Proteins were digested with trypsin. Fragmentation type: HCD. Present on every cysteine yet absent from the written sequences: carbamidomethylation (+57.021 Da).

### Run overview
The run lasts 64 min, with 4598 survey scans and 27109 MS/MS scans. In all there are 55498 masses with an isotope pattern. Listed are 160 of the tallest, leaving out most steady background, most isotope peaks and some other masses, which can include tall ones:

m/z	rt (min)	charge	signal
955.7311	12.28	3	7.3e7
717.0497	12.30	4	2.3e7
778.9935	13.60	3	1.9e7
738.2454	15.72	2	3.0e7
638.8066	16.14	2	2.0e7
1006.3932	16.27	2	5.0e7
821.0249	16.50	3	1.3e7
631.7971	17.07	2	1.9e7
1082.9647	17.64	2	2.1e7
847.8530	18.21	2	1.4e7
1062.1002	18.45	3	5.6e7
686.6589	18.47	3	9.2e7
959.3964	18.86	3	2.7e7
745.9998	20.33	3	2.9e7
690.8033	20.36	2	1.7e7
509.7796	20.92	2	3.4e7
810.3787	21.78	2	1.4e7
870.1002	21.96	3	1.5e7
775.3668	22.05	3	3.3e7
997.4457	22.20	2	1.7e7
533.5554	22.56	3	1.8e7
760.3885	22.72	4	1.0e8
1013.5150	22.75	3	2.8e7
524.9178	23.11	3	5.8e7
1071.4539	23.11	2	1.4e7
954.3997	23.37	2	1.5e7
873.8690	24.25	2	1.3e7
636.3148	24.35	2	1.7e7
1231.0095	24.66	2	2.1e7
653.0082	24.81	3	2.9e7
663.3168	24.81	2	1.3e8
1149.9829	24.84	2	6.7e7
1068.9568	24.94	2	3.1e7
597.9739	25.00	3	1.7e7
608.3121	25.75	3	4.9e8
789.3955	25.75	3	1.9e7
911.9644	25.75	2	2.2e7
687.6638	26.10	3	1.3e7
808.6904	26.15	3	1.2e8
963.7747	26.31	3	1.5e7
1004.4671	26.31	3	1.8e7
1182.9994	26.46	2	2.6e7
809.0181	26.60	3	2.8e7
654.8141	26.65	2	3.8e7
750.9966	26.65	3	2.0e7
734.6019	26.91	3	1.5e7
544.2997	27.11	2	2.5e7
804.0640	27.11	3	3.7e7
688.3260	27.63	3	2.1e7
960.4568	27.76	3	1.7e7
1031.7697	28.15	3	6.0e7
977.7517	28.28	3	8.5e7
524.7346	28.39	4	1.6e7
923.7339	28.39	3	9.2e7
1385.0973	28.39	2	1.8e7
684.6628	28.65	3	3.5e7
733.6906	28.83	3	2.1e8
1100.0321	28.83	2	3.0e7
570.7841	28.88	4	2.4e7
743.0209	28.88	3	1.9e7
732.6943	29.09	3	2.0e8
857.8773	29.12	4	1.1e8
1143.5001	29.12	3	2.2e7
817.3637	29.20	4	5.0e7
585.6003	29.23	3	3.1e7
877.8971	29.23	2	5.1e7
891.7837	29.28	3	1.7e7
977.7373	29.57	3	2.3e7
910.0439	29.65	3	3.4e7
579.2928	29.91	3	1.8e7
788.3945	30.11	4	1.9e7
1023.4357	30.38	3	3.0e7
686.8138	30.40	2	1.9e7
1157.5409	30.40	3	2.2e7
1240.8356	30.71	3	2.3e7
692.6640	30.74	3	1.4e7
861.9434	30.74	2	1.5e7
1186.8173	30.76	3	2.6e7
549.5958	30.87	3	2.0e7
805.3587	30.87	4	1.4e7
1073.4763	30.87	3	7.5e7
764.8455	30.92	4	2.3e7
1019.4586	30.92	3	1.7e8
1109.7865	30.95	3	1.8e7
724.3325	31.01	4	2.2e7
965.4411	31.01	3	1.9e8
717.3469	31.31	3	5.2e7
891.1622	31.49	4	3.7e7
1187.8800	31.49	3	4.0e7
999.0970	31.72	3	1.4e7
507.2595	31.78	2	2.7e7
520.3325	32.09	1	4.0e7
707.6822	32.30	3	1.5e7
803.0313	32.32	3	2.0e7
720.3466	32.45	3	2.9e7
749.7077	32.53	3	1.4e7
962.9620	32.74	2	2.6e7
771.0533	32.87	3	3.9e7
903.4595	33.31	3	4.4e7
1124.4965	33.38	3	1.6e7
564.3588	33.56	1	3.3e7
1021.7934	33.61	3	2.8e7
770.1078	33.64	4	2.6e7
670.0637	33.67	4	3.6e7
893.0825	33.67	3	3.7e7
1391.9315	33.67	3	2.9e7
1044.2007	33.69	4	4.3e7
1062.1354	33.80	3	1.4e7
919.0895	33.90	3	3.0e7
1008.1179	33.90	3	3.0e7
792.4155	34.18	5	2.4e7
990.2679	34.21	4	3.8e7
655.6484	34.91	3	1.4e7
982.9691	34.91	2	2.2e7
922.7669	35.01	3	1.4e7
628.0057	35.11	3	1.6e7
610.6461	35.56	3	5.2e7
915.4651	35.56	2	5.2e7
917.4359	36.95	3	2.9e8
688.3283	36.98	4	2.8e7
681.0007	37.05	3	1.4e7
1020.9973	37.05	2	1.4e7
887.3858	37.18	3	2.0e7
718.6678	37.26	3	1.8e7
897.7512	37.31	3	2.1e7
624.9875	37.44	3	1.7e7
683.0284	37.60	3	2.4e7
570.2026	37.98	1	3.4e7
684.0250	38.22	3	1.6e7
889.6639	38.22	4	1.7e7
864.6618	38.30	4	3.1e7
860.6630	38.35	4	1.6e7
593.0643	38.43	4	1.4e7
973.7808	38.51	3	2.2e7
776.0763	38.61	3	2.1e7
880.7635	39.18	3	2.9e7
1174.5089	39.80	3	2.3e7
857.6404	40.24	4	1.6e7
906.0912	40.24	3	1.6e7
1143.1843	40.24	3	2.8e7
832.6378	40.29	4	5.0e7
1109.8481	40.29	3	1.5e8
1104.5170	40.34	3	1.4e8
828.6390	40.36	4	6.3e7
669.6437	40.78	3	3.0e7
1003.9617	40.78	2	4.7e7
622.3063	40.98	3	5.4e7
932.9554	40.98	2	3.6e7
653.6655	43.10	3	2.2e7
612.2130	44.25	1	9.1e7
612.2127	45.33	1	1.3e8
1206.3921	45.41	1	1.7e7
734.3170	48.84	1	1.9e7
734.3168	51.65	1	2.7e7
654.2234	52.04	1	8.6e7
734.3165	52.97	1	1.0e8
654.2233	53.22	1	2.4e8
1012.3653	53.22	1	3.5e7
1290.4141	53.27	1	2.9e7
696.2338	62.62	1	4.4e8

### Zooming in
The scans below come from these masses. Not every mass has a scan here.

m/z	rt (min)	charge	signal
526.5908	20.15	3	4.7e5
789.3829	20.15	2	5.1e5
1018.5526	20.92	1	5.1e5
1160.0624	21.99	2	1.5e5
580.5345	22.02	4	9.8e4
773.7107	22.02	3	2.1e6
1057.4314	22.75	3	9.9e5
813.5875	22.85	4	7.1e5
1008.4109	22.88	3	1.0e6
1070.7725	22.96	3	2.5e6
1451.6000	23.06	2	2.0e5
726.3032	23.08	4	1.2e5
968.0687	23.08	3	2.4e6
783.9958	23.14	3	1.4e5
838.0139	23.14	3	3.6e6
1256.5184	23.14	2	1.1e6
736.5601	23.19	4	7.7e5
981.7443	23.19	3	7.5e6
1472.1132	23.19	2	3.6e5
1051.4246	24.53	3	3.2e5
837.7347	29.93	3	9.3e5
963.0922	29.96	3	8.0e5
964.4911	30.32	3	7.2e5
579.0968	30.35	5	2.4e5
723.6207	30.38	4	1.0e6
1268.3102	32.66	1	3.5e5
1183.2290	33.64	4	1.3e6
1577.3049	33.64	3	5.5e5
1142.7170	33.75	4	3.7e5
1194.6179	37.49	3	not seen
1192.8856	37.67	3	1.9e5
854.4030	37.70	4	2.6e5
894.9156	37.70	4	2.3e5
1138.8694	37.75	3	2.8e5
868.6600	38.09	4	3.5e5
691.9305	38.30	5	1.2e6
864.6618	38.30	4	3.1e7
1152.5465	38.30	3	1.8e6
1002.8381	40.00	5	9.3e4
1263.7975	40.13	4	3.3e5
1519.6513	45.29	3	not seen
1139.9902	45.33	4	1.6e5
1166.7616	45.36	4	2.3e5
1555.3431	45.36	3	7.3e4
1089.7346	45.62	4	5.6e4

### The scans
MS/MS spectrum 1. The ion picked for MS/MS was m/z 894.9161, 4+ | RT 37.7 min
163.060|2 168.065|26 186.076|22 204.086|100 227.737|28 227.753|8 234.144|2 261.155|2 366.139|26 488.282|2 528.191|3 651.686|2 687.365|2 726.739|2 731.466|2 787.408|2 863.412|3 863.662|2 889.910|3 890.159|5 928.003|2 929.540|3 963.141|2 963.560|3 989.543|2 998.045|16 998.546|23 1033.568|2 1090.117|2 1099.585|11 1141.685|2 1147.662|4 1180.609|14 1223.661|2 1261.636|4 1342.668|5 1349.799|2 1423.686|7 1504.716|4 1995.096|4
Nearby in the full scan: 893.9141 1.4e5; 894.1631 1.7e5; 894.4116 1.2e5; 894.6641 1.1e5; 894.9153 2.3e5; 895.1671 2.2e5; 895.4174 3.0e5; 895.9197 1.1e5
Leading candidate: IN[Glycan:HexNAc4Hex6]NTHALVSLLQNLNK, 90%
Identified fragments: 261.155 is y2 +NK, 488.282 is y4 +NL, 929.540 is y8, 1141.685 is y10 +LV, 1349.799 is y12 +HA, 168.065 is ox HexNAc-2H2O, 186.076 is ox HexNAc-H2O, 204.086 is ox HexNAc, 366.139 is ox HexHexNAc, 528.191 is ox Hex2HexNAc, 787.408 is Y3^3, 998.045 is Y1^2, 1099.585 is Y2^2, 1180.609 is Y3^2, 1261.636 is Y4^2, 1342.668 is Y5^2, 1995.096 is Y1, 998.546 is Y1^2 isotope

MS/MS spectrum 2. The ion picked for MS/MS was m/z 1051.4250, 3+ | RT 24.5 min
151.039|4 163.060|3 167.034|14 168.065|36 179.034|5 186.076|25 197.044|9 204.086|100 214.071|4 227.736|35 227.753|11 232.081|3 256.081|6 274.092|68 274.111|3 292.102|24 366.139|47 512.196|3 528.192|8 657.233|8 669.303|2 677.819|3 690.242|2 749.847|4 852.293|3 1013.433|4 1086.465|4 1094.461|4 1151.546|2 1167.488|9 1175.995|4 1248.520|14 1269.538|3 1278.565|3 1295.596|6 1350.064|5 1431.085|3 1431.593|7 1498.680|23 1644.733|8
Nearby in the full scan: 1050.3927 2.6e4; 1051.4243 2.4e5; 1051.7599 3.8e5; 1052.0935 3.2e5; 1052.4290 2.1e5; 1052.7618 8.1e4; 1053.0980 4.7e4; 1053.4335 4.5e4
Leading candidate: not identified

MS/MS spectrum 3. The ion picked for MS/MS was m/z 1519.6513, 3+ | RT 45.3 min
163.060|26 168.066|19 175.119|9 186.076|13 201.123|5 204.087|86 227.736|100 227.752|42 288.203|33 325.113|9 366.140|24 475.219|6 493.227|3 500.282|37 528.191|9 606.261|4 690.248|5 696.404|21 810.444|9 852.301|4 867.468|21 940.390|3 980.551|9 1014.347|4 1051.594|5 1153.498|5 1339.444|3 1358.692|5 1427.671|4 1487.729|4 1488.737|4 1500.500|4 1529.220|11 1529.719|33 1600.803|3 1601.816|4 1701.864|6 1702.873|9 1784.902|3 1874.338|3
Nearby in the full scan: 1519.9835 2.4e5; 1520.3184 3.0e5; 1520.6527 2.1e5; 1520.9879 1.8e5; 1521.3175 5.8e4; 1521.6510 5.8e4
Leading candidate: DIYTMMGQN[Glycan:HexNAc2Hex8]VTLECFALGNPVPDIR, 90%
Identified fragments: 175.119 is y1 +R, 288.203 is y2 +I, 500.282 is y4 +PD, 696.404 is y6 +PV, 810.444 is y7 +N, 867.468 is y8 +G, 980.551 is y9 +L, 1051.594 is y10 +A, 1358.692 is y12 +CF, 1487.729 is y13 +E, 1600.803 is y14 +L, 1701.864 is y15 +T, 493.227 is b4, 940.390 is b8, 1153.498 is b10 +NV, 475.219 is b4-18, 606.261 is b5-18, 201.123 is a2, 168.066 is ox HexNAc-2H2O, 186.076 is ox HexNAc-H2O, 204.087 is ox HexNAc, 366.140 is ox HexHexNAc, 528.191 is ox Hex2HexNAc, 1427.671 is Y0^2, 1529.220 is Y1^2, 1488.737 is y13 isotope, 1529.719 is Y1^2 isotope, 1601.816 is y14 isotope, 1702.873 is y15 isotope

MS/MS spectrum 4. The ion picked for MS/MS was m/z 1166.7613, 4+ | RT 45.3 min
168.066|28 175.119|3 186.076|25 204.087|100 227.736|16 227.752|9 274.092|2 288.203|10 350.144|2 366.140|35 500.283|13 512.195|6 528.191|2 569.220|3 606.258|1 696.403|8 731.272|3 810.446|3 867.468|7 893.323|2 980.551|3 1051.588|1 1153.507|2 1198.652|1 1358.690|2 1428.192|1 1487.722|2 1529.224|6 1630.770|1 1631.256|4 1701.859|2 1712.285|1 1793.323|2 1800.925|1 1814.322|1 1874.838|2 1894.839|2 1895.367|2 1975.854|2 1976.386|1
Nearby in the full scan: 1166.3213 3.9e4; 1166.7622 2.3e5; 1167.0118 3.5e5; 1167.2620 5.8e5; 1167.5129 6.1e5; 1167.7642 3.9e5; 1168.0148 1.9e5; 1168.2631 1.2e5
Leading candidate: DIYTMMGQN[Glycan:HexNAc5Hex4Fuc1]VTLECFALGNPVPDIR, 90%
Identified fragments: 175.119 is y1 +R, 288.203 is y2 +I, 500.283 is y4 +PD, 696.403 is y6 +PV, 810.446 is y7 +N, 867.468 is y8 +G, 980.551 is y9 +L, 1051.588 is y10 +A, 1198.652 is y11 +F, 1358.690 is y12 +C, 1487.722 is y13 +E, 1701.859 is y15 +TL, 1800.925 is y16 +V, 1153.507 is b10, 606.258 is b5-18, 168.066 is ox HexNAc-2H2O, 186.076 is ox HexNAc-H2O, 204.087 is ox HexNAc, 366.140 is ox HexHexNAc, 512.195 is ox HexHexNAcFuc, 528.191 is ox Hex2HexNAc, 1529.224 is Y1^2, 1630.770 is Y2^2

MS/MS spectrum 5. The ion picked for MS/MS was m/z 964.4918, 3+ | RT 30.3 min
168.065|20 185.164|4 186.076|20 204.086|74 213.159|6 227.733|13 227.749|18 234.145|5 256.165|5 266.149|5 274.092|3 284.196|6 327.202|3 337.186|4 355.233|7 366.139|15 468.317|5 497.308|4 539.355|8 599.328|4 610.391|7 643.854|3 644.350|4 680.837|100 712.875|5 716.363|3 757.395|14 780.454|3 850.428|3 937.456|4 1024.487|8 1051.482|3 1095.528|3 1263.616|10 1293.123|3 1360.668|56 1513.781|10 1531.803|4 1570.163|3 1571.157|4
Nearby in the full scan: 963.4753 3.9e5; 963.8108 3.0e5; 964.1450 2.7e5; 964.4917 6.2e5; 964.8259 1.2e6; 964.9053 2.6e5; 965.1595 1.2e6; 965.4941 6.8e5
Leading candidate: VLAALAASTGSSSVASSAPPAASSGQTTTQSK, 90%
Identified fragments: 234.145 is y2 +SK, 850.428 is y8, 937.456 is y9 +S, 1024.487 is y10 +S, 1095.528 is y11 +A, 1263.616 is y13 +PA, 1360.668 is y14 +P, 680.837 is y14^2, 716.363 is y15^2 +A, 213.159 is b2 +VL, 284.196 is b3 +A, 355.233 is b4 +A, 468.317 is b5 +L, 539.355 is b6 +A, 610.391 is b7 +A, 1531.803 is b18, 780.454 is b9-18, 1513.781 is b18-18, 185.164 is a2, 256.165 is internal LAA, 266.149 is internal APP, 327.202 is internal AALA, 337.186 is internal APPA

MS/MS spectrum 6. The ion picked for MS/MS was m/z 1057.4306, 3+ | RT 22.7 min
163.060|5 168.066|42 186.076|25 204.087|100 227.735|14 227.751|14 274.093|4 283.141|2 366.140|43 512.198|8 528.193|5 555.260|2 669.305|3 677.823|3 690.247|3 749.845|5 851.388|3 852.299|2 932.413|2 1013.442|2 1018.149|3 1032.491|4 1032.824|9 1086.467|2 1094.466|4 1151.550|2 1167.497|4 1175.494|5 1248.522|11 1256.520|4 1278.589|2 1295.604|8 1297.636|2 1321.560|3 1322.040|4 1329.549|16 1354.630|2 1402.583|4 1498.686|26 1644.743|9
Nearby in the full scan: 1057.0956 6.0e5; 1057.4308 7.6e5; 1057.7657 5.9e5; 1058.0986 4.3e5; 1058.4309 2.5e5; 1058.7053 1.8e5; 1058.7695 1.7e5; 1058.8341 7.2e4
Leading candidate: GSPGQTVNFTCK with an N-glycan of about 1874 Da, composition not settled, taking the precursor as the M+1 isotope peak, 90%
Identified fragments: 555.260 is y4, 669.305 is y5 +N, 1151.550 is y10, 168.066 is ox HexNAc-2H2O, 186.076 is ox HexNAc-H2O, 204.087 is ox HexNAc, 366.140 is ox HexHexNAc, 512.198 is ox HexHexNAcFuc, 528.193 is ox Hex2HexNAc, 749.845 is Y1^2, 851.388 is Y2^2, 932.413 is Y3^2, 1013.442 is Y4^2, 1094.466 is Y5^2, 1295.604 is Y0, 1498.686 is Y1, 1644.743 is Y1+Fuc, 283.141 is internal PGQ

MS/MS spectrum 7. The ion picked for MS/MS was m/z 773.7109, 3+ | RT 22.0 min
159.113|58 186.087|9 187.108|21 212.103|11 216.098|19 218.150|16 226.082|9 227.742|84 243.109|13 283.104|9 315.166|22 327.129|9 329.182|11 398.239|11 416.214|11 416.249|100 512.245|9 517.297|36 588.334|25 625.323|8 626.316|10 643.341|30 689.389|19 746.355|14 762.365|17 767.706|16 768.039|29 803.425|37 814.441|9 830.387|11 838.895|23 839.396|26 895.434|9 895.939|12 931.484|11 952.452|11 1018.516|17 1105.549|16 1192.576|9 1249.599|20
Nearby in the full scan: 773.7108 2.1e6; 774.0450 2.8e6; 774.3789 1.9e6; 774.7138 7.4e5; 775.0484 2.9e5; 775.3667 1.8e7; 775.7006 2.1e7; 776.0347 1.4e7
Leading candidate: SVQTNLGQNQGSSSQNTATPTAK, 99%
Identified fragments: 218.150 is y2 +AK, 416.249 is y4 +PT, 517.297 is y5 +T, 588.334 is y6 +A, 803.425 is y8 +NT, 931.484 is y9 +Q, 1018.516 is y10 +S, 1105.549 is y11 +S, 1192.576 is y12 +S, 1249.599 is y13 +G, 746.355 is y15^2 +NQ, 838.895 is y17^2 +GQ, 895.434 is y18^2 +L, 952.452 is y19^2 +N, 187.108 is b2 +SV, 315.166 is b3 +Q, 416.214 is b4 +T, 643.341 is b6 +NL, 398.239 is y4-18, 830.387 is y17-17^2, 512.245 is b5-18, 626.316 is b6-17, 159.113 is a2, 767.706 is p-18^3, 768.039 is p-17^3, 186.087 is internal GQ, 216.098 is internal TN, 243.109 is internal QN, 329.182 is internal VQT, 839.396 is y17^2 isotope, 895.939 is y18^2 isotope

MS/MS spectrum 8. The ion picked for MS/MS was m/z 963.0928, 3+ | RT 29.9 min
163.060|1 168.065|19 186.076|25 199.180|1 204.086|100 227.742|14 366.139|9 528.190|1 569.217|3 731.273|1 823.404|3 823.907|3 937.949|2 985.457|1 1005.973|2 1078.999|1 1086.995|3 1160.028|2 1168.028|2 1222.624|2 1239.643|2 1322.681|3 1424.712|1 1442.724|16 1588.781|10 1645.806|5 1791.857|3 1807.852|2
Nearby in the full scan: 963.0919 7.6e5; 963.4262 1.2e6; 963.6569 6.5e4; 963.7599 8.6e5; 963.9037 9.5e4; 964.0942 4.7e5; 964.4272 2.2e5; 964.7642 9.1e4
Leading candidate: unidentified

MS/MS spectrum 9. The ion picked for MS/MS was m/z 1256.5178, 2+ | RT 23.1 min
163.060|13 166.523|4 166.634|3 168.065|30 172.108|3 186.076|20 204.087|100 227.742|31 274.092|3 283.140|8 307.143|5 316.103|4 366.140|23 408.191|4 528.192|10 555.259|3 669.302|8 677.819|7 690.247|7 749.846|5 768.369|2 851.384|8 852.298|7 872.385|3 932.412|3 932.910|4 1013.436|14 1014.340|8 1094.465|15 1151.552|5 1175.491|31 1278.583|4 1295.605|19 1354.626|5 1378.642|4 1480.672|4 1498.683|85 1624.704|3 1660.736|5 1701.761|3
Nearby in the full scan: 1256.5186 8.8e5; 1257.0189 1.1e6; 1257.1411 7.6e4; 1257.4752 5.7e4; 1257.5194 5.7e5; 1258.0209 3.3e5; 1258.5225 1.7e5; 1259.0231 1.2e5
Leading candidate: GSPGQTVN[Glycan:HexNAc2Hex5]FTCK, 90%
Identified fragments: 307.143 is y2 +CK, 408.191 is y3 +T, 555.259 is y4 +F, 669.302 is y5 +N, 768.369 is y6 +V, 1151.552 is y10, 168.065 is ox HexNAc-2H2O, 186.076 is ox HexNAc-H2O, 204.087 is ox HexNAc, 366.140 is ox HexHexNAc, 528.192 is ox Hex2HexNAc, 749.846 is Y1^2, 851.384 is Y2^2, 932.412 is Y3^2, 1013.436 is Y4^2, 1094.465 is Y5^2, 1295.605 is Y0, 1498.683 is Y1, 1701.761 is Y2, 283.140 is internal PGQ, 932.910 is Y3^2 isotope

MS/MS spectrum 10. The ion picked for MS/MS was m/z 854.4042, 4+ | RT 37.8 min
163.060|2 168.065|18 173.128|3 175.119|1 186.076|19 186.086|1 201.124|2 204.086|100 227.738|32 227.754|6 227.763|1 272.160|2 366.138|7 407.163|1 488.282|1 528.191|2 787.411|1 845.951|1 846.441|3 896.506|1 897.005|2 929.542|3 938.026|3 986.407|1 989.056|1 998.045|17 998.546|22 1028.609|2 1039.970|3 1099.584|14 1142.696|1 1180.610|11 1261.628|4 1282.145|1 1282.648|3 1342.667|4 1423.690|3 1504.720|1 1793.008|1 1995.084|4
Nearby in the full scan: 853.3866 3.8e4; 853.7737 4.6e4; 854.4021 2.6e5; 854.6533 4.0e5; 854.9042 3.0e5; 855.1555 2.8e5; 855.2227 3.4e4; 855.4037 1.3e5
Leading candidate: IN[Glycan:HexNAc4Hex5]NTHALVSLLQNLNK, 90%
Identified fragments: 488.282 is y4, 929.542 is y8, 1028.609 is y9 +V, 846.441 is b8-17, 168.065 is ox HexNAc-2H2O, 186.076 is ox HexNAc-H2O, 204.086 is ox HexNAc, 366.138 is ox HexHexNAc, 528.191 is ox Hex2HexNAc, 787.411 is Y3^3, 896.506 is Y0^2, 998.045 is Y1^2, 1099.584 is Y2^2, 1180.610 is Y3^2, 1261.628 is Y4^2, 1342.667 is Y5^2, 1995.084 is Y1, 173.128 is internal SL-28, 201.124 is internal SL, 897.005 is Y0^2 isotope, 998.546 is Y1^2 isotope

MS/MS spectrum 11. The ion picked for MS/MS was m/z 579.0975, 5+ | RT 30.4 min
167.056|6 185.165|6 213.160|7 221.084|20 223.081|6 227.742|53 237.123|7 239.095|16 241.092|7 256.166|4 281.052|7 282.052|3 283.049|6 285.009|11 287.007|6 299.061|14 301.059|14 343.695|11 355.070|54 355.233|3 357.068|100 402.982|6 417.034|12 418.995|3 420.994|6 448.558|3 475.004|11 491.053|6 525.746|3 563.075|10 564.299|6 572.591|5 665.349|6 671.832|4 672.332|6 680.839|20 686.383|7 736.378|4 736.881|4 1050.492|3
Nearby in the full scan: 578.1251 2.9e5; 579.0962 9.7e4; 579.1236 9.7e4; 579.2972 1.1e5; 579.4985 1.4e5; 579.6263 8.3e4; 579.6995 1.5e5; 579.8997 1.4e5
Same neutral mass as scan 5, in a different charge state and at about the same time. Shared peaks include scan 5's b2, b4 and y14^2.
Leading candidate: VLAALAASTGSSSVASSAPPAASSGQTTTQSK, 60%
Identified fragments: 564.299 is y5, 665.349 is y6 +T, 680.839 is y14^2, 213.160 is b2 +VL, 355.233 is b4 +AA, 671.832 is y14-18^2, 672.332 is y14-17^2, 185.165 is a2

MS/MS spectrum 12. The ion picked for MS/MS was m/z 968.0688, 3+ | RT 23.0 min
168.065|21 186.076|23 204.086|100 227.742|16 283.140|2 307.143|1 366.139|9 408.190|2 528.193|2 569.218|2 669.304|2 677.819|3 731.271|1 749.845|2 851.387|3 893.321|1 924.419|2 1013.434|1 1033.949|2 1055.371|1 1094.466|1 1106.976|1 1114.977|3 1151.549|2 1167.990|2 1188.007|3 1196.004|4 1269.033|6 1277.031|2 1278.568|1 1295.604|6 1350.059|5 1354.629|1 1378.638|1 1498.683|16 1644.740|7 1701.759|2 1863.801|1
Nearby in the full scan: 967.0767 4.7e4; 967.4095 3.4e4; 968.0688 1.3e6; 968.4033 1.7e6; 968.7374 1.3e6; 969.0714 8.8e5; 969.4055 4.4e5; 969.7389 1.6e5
Leading candidate: GSPGQTVN[Glycan:HexNAc4Hex4Fuc1]FTCK, 90%
Identified fragments: 307.143 is y2 +CK, 408.190 is y3 +T, 669.304 is y5 +NF, 1151.549 is y10, 168.065 is ox HexNAc-2H2O, 186.076 is ox HexNAc-H2O, 204.086 is ox HexNAc, 366.139 is ox HexHexNAc, 528.193 is ox Hex2HexNAc, 749.845 is Y1^2, 851.387 is Y2^2, 924.419 is Y2+Fuc^2, 1013.434 is Y4^2, 1094.466 is Y5^2, 1295.604 is Y0, 1498.683 is Y1, 1644.740 is Y1+Fuc, 1701.759 is Y2, 1863.801 is Y3, 283.140 is internal PGQ

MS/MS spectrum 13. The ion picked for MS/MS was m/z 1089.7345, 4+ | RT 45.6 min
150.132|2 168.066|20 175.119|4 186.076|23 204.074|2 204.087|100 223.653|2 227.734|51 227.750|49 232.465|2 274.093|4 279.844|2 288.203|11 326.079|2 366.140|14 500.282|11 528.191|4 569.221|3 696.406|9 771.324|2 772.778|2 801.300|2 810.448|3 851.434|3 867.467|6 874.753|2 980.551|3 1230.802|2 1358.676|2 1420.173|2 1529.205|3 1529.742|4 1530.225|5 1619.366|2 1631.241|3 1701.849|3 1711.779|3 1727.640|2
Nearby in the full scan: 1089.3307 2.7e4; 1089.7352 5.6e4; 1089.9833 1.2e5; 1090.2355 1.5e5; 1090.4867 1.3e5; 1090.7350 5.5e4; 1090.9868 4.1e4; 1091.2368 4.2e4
Leading candidate: no reliable match

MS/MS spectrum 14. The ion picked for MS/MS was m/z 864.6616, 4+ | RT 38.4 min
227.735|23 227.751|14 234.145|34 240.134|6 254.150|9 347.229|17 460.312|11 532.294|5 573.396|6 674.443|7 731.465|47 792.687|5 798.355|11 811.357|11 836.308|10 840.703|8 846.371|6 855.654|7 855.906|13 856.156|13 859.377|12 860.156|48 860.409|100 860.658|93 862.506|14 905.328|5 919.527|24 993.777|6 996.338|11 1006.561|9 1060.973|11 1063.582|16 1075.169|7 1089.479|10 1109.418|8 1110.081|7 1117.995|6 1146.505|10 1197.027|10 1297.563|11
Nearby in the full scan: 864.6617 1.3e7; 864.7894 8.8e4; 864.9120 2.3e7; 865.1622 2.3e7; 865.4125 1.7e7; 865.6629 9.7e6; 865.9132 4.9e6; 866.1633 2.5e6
Leading candidate: KESESCDCLQGFQLTHSLGGGTGSGMGTLLISK, 99%
Identified fragments: 234.145 is y2 +SK, 347.229 is y3 +I, 460.312 is y4 +L, 573.396 is y5 +L, 674.443 is y6 +T, 731.465 is y7 +G, 862.506 is y8 +M, 919.527 is y9 +G, 1006.561 is y10 +S, 1063.582 is y11 +G, 532.294 is y11^2, 1110.081 is y23^2, 836.308 is b7, 996.338 is b8 +C, 1109.418 is b9 +L, 1060.973 is b18^2, 1089.479 is b19^2 +G, 1117.995 is b20^2 +G, 1146.505 is b21^2 +G, 1197.027 is b22^2 +T, 798.355 is b22^3, 846.371 is b24^3 +GS, 1297.563 is b25^2 +G, 240.134 is b2-18, 860.156 is p-18^4, 860.409 is p-17^4, 860.658 is p-17^4 isotope

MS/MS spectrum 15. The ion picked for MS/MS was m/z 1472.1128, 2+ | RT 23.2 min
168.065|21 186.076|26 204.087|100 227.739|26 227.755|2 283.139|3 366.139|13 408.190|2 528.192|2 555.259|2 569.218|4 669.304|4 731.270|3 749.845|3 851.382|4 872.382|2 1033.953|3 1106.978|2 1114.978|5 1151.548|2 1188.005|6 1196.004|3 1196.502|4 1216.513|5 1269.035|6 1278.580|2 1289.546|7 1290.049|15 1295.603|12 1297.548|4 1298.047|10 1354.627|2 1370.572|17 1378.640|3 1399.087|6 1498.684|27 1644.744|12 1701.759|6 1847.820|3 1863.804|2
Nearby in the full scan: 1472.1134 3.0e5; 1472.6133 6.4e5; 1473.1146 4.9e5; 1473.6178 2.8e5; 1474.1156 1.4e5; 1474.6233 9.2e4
Leading candidate: GSPGQTVNFTCK carrying about 1648 Da of N-glycan of unsettled composition, 90%
Identified fragments: 408.190 is y3 +TCK, 555.259 is y4 +F, 669.304 is y5 +N, 1151.548 is y10, 168.065 is ox HexNAc-2H2O, 186.076 is ox HexNAc-H2O, 204.087 is ox HexNAc, 366.139 is ox HexHexNAc, 528.192 is ox Hex2HexNAc, 749.845 is Y1^2, 851.382 is Y2^2, 1295.603 is Y0, 1498.684 is Y1, 1644.744 is Y1+Fuc, 1701.759 is Y2, 1847.820 is Y2+Fuc, 1863.804 is Y3, 283.139 is internal PGQ

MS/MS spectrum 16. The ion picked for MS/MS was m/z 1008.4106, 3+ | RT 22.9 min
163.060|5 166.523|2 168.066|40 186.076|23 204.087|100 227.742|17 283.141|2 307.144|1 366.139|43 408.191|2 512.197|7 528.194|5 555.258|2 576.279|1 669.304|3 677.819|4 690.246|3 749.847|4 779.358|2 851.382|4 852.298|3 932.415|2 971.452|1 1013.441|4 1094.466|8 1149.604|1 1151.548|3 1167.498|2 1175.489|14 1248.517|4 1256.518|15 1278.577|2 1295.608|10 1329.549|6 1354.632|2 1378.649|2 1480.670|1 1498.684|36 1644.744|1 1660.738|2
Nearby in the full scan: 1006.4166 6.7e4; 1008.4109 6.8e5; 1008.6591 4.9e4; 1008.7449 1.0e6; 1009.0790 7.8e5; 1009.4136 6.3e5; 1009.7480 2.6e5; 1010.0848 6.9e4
Leading candidate: GSPGQTVN[Glycan:HexNAc3Hex6Fuc1]FTCK, 90%
Identified fragments: 307.144 is y2 +CK, 408.191 is y3 +T, 555.258 is y4 +F, 669.304 is y5 +N, 1151.548 is y10, 576.279 is y10^2, 971.452 is b10-18, 168.066 is ox HexNAc-2H2O, 186.076 is ox HexNAc-H2O, 204.087 is ox HexNAc, 366.139 is ox HexHexNAc, 512.197 is ox HexHexNAcFuc, 528.194 is ox Hex2HexNAc, 749.847 is Y1^2, 851.382 is Y2^2, 932.415 is Y3^2, 1013.441 is Y4^2, 1094.466 is Y5^2, 1295.608 is Y0, 1498.684 is Y1, 1644.744 is Y1+Fuc, 283.141 is internal PGQ

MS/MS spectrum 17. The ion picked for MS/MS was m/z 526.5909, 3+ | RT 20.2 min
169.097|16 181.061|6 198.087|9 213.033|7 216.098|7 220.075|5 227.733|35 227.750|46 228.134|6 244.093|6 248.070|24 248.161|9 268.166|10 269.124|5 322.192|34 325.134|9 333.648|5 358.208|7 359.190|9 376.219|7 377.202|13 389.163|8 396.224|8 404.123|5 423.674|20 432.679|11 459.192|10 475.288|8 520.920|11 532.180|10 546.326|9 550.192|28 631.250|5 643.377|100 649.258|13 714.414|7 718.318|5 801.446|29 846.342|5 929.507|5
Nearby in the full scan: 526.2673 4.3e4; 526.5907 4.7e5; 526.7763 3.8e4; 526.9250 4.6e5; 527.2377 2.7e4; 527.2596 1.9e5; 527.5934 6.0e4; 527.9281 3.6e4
Leading candidate: SCSSQVQSAPAVQTK, 99%
Identified fragments: 248.161 is y2 +TK, 376.219 is y3 +Q, 475.288 is y4 +V, 546.326 is y5 +A, 643.377 is y6 +P, 322.192 is y6^2, 714.414 is y7 +A, 801.446 is y8 +S, 929.507 is y9 +Q, 248.070 is b2 +SC, 550.192 is b5 +SSQ, 649.258 is b6 +V, 358.208 is y3-18, 359.190 is y3-17, 404.123 is b4-18, 532.180 is b5-18, 631.250 is b6-18, 846.342 is b8-18, 220.075 is a2, 520.920 is p-17^3, 169.097 is internal AP, 198.087 is internal SQ-18, 216.098 is internal SQ, 228.134 is internal QV, 268.166 is internal PAV, 396.224 is internal PAVQ

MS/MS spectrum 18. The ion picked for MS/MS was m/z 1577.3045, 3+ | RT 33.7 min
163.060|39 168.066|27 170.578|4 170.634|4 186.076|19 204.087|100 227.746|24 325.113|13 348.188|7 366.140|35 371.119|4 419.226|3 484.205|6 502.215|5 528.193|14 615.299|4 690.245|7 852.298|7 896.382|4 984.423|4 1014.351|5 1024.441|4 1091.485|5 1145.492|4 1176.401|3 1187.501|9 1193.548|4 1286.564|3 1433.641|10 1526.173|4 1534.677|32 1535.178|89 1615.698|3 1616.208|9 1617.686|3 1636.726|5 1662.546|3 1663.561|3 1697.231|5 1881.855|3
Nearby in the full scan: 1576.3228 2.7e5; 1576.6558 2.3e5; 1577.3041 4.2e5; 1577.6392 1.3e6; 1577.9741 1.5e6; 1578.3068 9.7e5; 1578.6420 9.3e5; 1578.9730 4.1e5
Leading candidate: no reliable match

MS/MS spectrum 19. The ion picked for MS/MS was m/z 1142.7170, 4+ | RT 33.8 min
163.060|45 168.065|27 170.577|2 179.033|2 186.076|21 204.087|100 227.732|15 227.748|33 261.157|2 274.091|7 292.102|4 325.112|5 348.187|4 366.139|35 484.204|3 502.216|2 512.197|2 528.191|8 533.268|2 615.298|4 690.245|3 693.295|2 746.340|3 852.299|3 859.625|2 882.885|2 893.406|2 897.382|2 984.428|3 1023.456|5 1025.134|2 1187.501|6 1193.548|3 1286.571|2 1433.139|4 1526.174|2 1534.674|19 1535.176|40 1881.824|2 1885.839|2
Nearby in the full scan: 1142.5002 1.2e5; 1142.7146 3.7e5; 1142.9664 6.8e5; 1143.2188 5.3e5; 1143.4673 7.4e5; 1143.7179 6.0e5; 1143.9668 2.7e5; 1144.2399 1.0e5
Leading candidate: IDGDTIMFSNVQESSSAVYQCNASNK with an N-glycan of about 1703 Da, composition not settled, 90%
Identified fragments: 261.157 is y2 +NK, 348.187 is y3 +S, 533.268 is y5 +NA, 693.295 is y6 +C, 984.428 is y8 +YQ, 1885.839 is y17, 502.216 is b5, 615.298 is b6 +I, 746.340 is b7 +M, 893.406 is b8 +F, 1193.548 is b11 +SNV, 484.204 is b5-18, 168.065 is ox HexNAc-2H2O, 186.076 is ox HexNAc-H2O, 204.087 is ox HexNAc, 366.139 is ox HexHexNAc, 528.191 is ox Hex2HexNAc, 1023.456 is Y1^3, 1433.139 is Y0^2, 1534.674 is Y1^2, 1535.176 is Y1^2 isotope

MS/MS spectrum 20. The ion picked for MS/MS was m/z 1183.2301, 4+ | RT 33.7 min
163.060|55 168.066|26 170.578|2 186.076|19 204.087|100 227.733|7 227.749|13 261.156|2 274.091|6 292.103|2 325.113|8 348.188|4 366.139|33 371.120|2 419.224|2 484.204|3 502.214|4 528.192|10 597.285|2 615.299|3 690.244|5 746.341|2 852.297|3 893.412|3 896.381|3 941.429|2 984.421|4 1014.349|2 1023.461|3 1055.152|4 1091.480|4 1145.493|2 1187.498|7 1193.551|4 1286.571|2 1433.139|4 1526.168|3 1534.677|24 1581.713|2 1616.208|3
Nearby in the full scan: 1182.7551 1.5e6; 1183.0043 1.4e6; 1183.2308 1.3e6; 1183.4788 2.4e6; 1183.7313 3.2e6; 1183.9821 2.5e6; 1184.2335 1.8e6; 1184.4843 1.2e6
Leading candidate: IDGDTIMFSNVQESSSAVYQCNASNK carrying about 1865 Da of N-glycan of unsettled composition, 90%
Identified fragments: 261.156 is y2 +NK, 348.188 is y3 +S, 419.224 is y4 +A, 984.421 is y8, 502.214 is b5, 615.299 is b6 +I, 746.341 is b7 +M, 893.412 is b8 +F, 1193.551 is b11 +SNV, 484.204 is b5-18, 597.285 is b6-18, 168.066 is ox HexNAc-2H2O, 186.076 is ox HexNAc-H2O, 204.087 is ox HexNAc, 366.139 is ox HexHexNAc, 528.192 is ox Hex2HexNAc, 1023.461 is Y1^3, 1433.139 is Y0^2, 1534.677 is Y1^2

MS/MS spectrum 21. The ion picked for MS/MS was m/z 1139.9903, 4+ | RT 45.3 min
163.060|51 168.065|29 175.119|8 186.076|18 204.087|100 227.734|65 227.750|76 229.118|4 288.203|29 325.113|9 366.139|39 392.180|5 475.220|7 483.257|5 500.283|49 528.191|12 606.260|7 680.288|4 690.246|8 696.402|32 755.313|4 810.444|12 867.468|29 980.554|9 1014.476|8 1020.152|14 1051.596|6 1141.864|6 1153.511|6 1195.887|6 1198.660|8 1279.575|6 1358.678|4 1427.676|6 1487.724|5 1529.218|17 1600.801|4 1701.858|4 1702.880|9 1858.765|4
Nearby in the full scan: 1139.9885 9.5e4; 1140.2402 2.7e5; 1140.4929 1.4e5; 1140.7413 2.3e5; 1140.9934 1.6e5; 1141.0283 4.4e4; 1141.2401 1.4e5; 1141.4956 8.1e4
Leading candidate: DIYTMMGQN[Glycan:HexNAc2Hex8]VTLECFALGNPVPDIR, 90%
Identified fragments: 175.119 is y1 +R, 288.203 is y2 +I, 500.283 is y4 +PD, 696.402 is y6 +PV, 810.444 is y7 +N, 867.468 is y8 +G, 980.554 is y9 +L, 1051.596 is y10 +A, 1198.660 is y11 +F, 1358.678 is y12 +C, 1487.724 is y13 +E, 1600.801 is y14 +L, 1701.858 is y15 +T, 229.118 is b2 +DI, 392.180 is b3 +Y, 755.313 is b6 +TMM, 1153.511 is b10, 483.257 is y4-17, 475.220 is b4-18, 606.260 is b5-18, 168.065 is ox HexNAc-2H2O, 186.076 is ox HexNAc-H2O, 204.087 is ox HexNAc, 366.139 is ox HexHexNAc, 528.191 is ox Hex2HexNAc, 1427.676 is Y0^2, 1529.218 is Y1^2

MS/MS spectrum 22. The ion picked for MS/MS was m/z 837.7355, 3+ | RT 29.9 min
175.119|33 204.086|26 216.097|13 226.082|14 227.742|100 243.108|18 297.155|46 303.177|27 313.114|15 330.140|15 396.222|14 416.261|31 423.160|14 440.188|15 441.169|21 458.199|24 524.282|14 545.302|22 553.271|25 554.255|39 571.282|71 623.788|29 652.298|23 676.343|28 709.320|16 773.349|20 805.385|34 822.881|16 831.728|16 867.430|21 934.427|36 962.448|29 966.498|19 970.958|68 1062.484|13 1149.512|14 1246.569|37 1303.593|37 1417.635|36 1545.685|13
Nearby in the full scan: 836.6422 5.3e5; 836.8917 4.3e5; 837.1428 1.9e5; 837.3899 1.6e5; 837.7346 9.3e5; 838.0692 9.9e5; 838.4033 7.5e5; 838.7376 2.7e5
Leading candidate: QNSQLPAQVQNGPSQEEMEIQR, 99%
Identified fragments: 175.119 is y1 +R, 303.177 is y2 +Q, 416.261 is y3 +I, 545.302 is y4 +E, 676.343 is y5 +M, 805.385 is y6 +E, 934.427 is y7 +E, 1062.484 is y8 +Q, 1149.512 is y9 +S, 1246.569 is y10 +P, 623.788 is y10^2, 1303.593 is y11 +G, 652.298 is y11^2, 1417.635 is y12 +N, 709.320 is y12^2, 1545.685 is y13 +Q, 773.349 is y13^2, 822.881 is y14^2 +V, 970.958 is y17^2 +PAQ, 243.108 is b2 +QN, 330.140 is b3 +S, 458.199 is b4 +Q, 571.282 is b5 +L, 867.430 is b8 +PAQ, 966.498 is b9 +V, 962.448 is y17-17^2, 226.082 is b2-17, 313.114 is b3-17, 440.188 is b4-18, 441.169 is b4-17, 553.271 is b5-18, 554.255 is b5-17, 831.728 is p-18^3, 216.097 is internal SQ, 297.155 is internal PAQ, 396.222 is internal PAQV, 524.282 is internal PAQVQ

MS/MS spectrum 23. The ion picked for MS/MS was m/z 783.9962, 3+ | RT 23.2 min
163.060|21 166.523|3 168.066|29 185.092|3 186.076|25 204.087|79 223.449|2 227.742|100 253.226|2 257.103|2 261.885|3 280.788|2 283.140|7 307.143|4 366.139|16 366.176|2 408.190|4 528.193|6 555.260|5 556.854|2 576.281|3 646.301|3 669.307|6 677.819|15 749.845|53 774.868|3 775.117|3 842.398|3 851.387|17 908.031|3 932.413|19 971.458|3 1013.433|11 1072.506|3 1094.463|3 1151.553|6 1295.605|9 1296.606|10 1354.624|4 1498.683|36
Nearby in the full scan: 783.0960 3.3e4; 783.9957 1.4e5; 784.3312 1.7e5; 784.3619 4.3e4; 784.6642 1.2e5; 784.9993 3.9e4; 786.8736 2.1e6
Leading candidate: GSPGQTVN[Glycan:HexNAc2Hex4]FTCK, 90%
Identified fragments: 307.143 is y2 +CK, 408.190 is y3 +T, 555.260 is y4 +F, 669.307 is y5 +N, 1151.553 is y10, 576.281 is y10^2, 971.458 is b10-18, 168.066 is ox HexNAc-2H2O, 186.076 is ox HexNAc-H2O, 204.087 is ox HexNAc, 366.139 is ox HexHexNAc, 528.193 is ox Hex2HexNAc, 749.845 is Y1^2, 851.387 is Y2^2, 932.413 is Y3^2, 1013.433 is Y4^2, 1094.463 is Y5^2, 1295.605 is Y0, 1498.683 is Y1, 185.092 is internal SP, 283.140 is internal PGQ, 1296.606 is Y0 isotope

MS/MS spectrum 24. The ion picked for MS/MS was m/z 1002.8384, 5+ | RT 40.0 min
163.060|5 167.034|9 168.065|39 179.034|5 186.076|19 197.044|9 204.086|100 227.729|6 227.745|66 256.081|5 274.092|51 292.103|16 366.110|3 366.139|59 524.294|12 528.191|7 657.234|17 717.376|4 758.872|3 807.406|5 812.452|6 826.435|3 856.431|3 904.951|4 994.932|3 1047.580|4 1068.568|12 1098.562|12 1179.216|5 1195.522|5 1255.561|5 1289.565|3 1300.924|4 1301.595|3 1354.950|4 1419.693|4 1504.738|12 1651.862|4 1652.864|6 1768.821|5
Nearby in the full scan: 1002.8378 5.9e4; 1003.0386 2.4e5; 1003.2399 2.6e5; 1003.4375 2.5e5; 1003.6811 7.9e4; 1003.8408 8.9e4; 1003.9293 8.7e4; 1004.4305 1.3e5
Leading candidate: no reliable match

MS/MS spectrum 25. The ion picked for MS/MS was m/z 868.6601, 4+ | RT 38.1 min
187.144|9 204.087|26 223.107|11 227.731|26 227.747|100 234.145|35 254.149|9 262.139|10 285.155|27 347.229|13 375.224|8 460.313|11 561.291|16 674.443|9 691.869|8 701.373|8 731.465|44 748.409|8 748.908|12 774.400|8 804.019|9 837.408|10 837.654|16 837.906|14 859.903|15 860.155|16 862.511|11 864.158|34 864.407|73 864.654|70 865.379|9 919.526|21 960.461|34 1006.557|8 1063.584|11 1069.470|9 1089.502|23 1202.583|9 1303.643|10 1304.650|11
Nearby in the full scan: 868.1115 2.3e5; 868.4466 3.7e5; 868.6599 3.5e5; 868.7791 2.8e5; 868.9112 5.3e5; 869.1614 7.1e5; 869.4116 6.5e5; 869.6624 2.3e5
Relative to scan 14, the neutral mass is about 15.99 Da heavier. Recurring here: scan 14's y3, y4, y6, y7, y8, y9, y10 and y11.
Leading candidate: KESESCDCLQGFQLTH[Oxidation]SLGGGTGSGMGTLLISK, 90%
Identified fragments: 234.145 is y2 +SK, 347.229 is y3 +I, 460.313 is y4 +L, 674.443 is y6 +TL, 731.465 is y7 +G, 862.511 is y8 +M, 919.526 is y9 +G, 1006.557 is y10 +S, 1063.584 is y11 +G, 864.158 is p-18^4, 864.407 is p-17^4, 864.654 is p-17^4 isotope
Another precursor seems to contribute: GVQIQTSSSQAVLTLEGENVGELDK/3 at m/z 868.11, with 262.139 is y2, 285.155 is b3, 375.224 is y3, 561.291 is y5, 774.400 is y7, 960.461 is y9, 1089.502 is y10, 1202.583 is y11, 1303.643 is y12

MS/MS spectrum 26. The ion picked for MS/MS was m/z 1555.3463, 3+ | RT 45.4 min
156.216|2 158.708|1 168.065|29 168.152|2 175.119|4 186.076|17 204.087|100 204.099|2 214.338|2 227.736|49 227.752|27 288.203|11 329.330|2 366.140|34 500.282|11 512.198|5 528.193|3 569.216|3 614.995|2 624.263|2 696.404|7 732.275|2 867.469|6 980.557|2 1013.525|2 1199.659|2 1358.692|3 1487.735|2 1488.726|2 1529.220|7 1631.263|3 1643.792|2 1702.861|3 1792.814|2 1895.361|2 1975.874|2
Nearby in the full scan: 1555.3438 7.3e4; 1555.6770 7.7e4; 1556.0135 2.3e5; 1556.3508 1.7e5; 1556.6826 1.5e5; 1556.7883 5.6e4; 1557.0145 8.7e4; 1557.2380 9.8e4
Leading candidate: DIYTMMGQN[Glycan:HexNAc5Hex4Fuc1]VTLECFALGNPVPDIR, 90%
Identified fragments: 175.119 is y1 +R, 288.203 is y2 +I, 500.282 is y4 +PD, 696.404 is y6 +PV, 867.469 is y8 +GN, 980.557 is y9 +L, 1358.692 is y12 +CFA, 1487.735 is y13 +E, 168.065 is ox HexNAc-2H2O, 186.076 is ox HexNAc-H2O, 204.087 is ox HexNAc, 366.140 is ox HexHexNAc, 512.198 is ox HexHexNAcFuc, 528.193 is ox Hex2HexNAc, 1529.220 is Y1^2, 1792.814 is Y4^2, 1488.726 is y13 isotope

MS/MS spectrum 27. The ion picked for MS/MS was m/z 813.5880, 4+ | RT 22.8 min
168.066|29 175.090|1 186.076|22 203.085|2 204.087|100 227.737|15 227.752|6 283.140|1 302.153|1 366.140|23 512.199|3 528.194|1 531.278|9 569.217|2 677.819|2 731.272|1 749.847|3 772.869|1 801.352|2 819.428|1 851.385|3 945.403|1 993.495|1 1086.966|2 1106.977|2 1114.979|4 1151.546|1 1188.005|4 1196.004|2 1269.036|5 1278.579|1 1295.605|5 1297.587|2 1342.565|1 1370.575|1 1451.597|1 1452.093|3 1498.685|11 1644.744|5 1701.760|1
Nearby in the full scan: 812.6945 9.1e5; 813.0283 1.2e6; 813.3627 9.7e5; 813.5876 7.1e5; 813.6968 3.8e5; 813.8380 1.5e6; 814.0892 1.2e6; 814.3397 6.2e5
Leading candidate: unassigned

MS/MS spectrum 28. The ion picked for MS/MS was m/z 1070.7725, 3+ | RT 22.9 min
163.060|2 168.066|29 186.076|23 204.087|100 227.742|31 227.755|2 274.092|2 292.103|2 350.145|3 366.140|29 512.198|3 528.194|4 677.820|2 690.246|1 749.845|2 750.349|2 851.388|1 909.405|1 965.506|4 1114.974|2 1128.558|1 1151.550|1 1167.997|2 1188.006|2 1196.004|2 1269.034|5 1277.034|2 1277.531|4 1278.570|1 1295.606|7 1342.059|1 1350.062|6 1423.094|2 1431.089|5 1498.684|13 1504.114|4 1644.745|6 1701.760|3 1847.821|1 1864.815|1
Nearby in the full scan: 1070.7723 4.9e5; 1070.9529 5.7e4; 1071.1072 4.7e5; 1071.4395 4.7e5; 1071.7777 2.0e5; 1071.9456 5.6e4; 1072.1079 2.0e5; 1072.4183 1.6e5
Leading candidate: not identified

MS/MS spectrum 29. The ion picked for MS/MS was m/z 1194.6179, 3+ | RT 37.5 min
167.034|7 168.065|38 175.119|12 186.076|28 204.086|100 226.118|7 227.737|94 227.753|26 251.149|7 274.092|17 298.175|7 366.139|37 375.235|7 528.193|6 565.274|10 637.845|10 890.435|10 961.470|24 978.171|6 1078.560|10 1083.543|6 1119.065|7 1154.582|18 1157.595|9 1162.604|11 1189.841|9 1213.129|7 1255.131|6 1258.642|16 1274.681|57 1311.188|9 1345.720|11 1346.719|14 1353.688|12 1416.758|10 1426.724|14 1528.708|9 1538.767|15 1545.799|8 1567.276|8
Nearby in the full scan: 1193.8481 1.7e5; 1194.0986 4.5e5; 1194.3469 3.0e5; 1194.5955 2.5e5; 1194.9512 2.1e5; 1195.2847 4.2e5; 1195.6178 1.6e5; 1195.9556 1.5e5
Leading candidate: HLEGQPVEAPVTPAPSQQGLEAAPAATGTLNFGGIR, 90%
Identified fragments: 175.119 is y1 +R, 1274.681 is y13, 637.845 is y13^2, 1345.720 is y14 +A, 1416.758 is y15 +A, 1545.799 is y16 +E, 1078.560 is y22^2, 1162.604 is y24^2 +PA, 1213.129 is y25^2 +T, 1311.188 is y27^2 +PV, 251.149 is b2 +HL, 565.274 is b5 +EGQ, 890.435 is b8 +PVE, 961.470 is b9 +A, 1157.595 is b11 +PV, 1258.642 is b12 +T, 1426.724 is b14 +PA, 1083.543 is b21^2, 1119.065 is b22^2 +A, 1154.582 is b23^2 +A, 298.175 is internal PVT, 1346.719 is y14 isotope

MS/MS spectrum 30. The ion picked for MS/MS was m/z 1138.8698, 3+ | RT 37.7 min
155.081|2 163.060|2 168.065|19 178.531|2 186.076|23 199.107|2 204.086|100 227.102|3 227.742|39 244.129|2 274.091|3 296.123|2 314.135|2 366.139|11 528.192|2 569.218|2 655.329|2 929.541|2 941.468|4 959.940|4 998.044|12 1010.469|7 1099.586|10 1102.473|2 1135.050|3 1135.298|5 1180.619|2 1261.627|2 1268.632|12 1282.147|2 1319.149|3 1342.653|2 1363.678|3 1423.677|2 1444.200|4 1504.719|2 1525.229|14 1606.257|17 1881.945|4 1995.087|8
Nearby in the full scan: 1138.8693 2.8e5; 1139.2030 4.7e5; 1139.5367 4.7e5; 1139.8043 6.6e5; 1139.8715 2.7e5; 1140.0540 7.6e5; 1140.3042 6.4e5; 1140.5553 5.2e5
Leading candidate: unassigned

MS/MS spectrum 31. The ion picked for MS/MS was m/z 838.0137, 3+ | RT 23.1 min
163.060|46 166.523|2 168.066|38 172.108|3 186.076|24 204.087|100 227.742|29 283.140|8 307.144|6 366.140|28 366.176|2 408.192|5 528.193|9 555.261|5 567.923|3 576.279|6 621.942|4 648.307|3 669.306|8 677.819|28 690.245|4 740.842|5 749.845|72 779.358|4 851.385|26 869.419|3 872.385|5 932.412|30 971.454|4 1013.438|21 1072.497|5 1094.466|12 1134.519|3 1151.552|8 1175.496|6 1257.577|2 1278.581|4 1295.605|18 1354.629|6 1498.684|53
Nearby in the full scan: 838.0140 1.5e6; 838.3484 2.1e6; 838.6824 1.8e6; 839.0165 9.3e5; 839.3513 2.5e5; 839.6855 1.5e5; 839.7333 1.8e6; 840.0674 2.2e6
Leading candidate: GSPGQTVN[Glycan:HexNAc2Hex5]FTCK, 90%
Identified fragments: 307.144 is y2 +CK, 408.192 is y3 +T, 555.261 is y4 +F, 669.306 is y5 +N, 869.419 is y7 +TV, 1151.552 is y10 +PGQ, 576.279 is y10^2, 1134.519 is y10-17, 971.454 is b10-18, 168.066 is ox HexNAc-2H2O, 186.076 is ox HexNAc-H2O, 204.087 is ox HexNAc, 366.140 is ox HexHexNAc, 528.193 is ox Hex2HexNAc, 567.923 is Y2^3, 621.942 is Y3^3, 648.307 is Y0^2, 749.845 is Y1^2, 851.385 is Y2^2, 932.412 is Y3^2, 1013.438 is Y4^2, 1094.466 is Y5^2, 1295.605 is Y0, 1498.684 is Y1, 283.140 is internal PGQ

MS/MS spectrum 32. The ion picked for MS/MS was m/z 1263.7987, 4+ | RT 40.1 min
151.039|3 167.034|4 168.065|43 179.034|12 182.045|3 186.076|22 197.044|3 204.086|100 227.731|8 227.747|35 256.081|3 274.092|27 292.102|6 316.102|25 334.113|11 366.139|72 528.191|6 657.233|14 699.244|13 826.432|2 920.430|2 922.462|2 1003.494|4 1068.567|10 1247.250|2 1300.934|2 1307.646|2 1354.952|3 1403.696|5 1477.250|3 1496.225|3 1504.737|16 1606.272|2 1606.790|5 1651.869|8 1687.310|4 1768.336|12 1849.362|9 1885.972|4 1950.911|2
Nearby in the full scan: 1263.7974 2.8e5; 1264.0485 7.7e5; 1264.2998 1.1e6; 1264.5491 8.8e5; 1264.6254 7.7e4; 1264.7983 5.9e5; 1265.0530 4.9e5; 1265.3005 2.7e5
Leading candidate: none found

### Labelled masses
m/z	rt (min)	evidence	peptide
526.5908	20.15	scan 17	SCSSQVQSAPAVQTK
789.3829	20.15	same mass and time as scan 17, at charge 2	SCSSQVQSAPAVQTK
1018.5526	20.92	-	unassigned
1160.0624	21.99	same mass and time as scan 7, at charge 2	SVQTNLGQNQGSSSQNTATPTAK
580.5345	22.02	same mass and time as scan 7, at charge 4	SVQTNLGQNQGSSSQNTATPTAK
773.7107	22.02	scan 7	SVQTNLGQNQGSSSQNTATPTAK
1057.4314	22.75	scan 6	GSPGQTVNFTCK, glycosylated (about 1874 Da of glycan, composition uncertain), taking the precursor as the M+1 isotope peak
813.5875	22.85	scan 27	unassigned
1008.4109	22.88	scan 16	GSPGQTVN[Glycan:HexNAc3Hex6Fuc1]FTCK
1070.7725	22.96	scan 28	unassigned
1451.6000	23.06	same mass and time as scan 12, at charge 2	GSPGQTVN[Glycan:HexNAc4Hex4Fuc1]FTCK
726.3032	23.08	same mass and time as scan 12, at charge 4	GSPGQTVN[Glycan:HexNAc4Hex4Fuc1]FTCK
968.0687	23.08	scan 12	GSPGQTVN[Glycan:HexNAc4Hex4Fuc1]FTCK
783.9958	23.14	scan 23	GSPGQTVN[Glycan:HexNAc2Hex4]FTCK
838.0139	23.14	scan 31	GSPGQTVN[Glycan:HexNAc2Hex5]FTCK
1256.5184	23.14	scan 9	GSPGQTVN[Glycan:HexNAc2Hex5]FTCK
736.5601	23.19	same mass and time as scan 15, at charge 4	GSPGQTVNFTCK, glycosylated (about 1648 Da of glycan, composition uncertain)
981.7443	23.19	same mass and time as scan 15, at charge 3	GSPGQTVNFTCK, glycosylated (about 1648 Da of glycan, composition uncertain)
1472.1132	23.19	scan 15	GSPGQTVNFTCK, glycosylated (about 1648 Da of glycan, composition uncertain)
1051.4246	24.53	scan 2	unassigned
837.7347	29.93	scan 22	QNSQLPAQVQNGPSQEEMEIQR
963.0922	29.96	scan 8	unassigned
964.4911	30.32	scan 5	VLAALAASTGSSSVASSAPPAASSGQTTTQSK
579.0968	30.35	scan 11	VLAALAASTGSSSVASSAPPAASSGQTTTQSK (uncertain)
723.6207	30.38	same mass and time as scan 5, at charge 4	VLAALAASTGSSSVASSAPPAASSGQTTTQSK
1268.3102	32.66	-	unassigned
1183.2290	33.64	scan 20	IDGDTIMFSNVQESSSAVYQCNASNK, glycosylated (about 1865 Da of glycan, composition uncertain)
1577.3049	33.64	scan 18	unassigned
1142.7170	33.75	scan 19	IDGDTIMFSNVQESSSAVYQCNASNK with an N-glycan of about 1703 Da, composition not settled
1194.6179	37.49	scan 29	HLEGQPVEAPVTPAPSQQGLEAAPAATGTLNFGGIR
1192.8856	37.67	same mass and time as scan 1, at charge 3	IN[Glycan:HexNAc4Hex6]NTHALVSLLQNLNK
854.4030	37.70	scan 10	IN[Glycan:HexNAc4Hex5]NTHALVSLLQNLNK
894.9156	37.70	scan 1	IN[Glycan:HexNAc4Hex6]NTHALVSLLQNLNK
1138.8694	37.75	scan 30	unassigned
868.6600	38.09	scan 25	KESESCDCLQGFQLTH[Oxidation]SLGGGTGSGMGTLLISK
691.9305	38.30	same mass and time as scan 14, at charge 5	KESESCDCLQGFQLTHSLGGGTGSGMGTLLISK
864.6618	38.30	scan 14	KESESCDCLQGFQLTHSLGGGTGSGMGTLLISK
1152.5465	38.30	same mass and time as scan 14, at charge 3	KESESCDCLQGFQLTHSLGGGTGSGMGTLLISK
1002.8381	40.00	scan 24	unassigned
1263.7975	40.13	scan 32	unassigned
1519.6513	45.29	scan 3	DIYTMMGQN[Glycan:HexNAc2Hex8]VTLECFALGNPVPDIR
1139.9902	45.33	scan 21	DIYTMMGQN[Glycan:HexNAc2Hex8]VTLECFALGNPVPDIR
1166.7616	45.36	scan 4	DIYTMMGQN[Glycan:HexNAc5Hex4Fuc1]VTLECFALGNPVPDIR
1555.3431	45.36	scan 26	DIYTMMGQN[Glycan:HexNAc5Hex4Fuc1]VTLECFALGNPVPDIR
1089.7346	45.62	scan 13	unassigned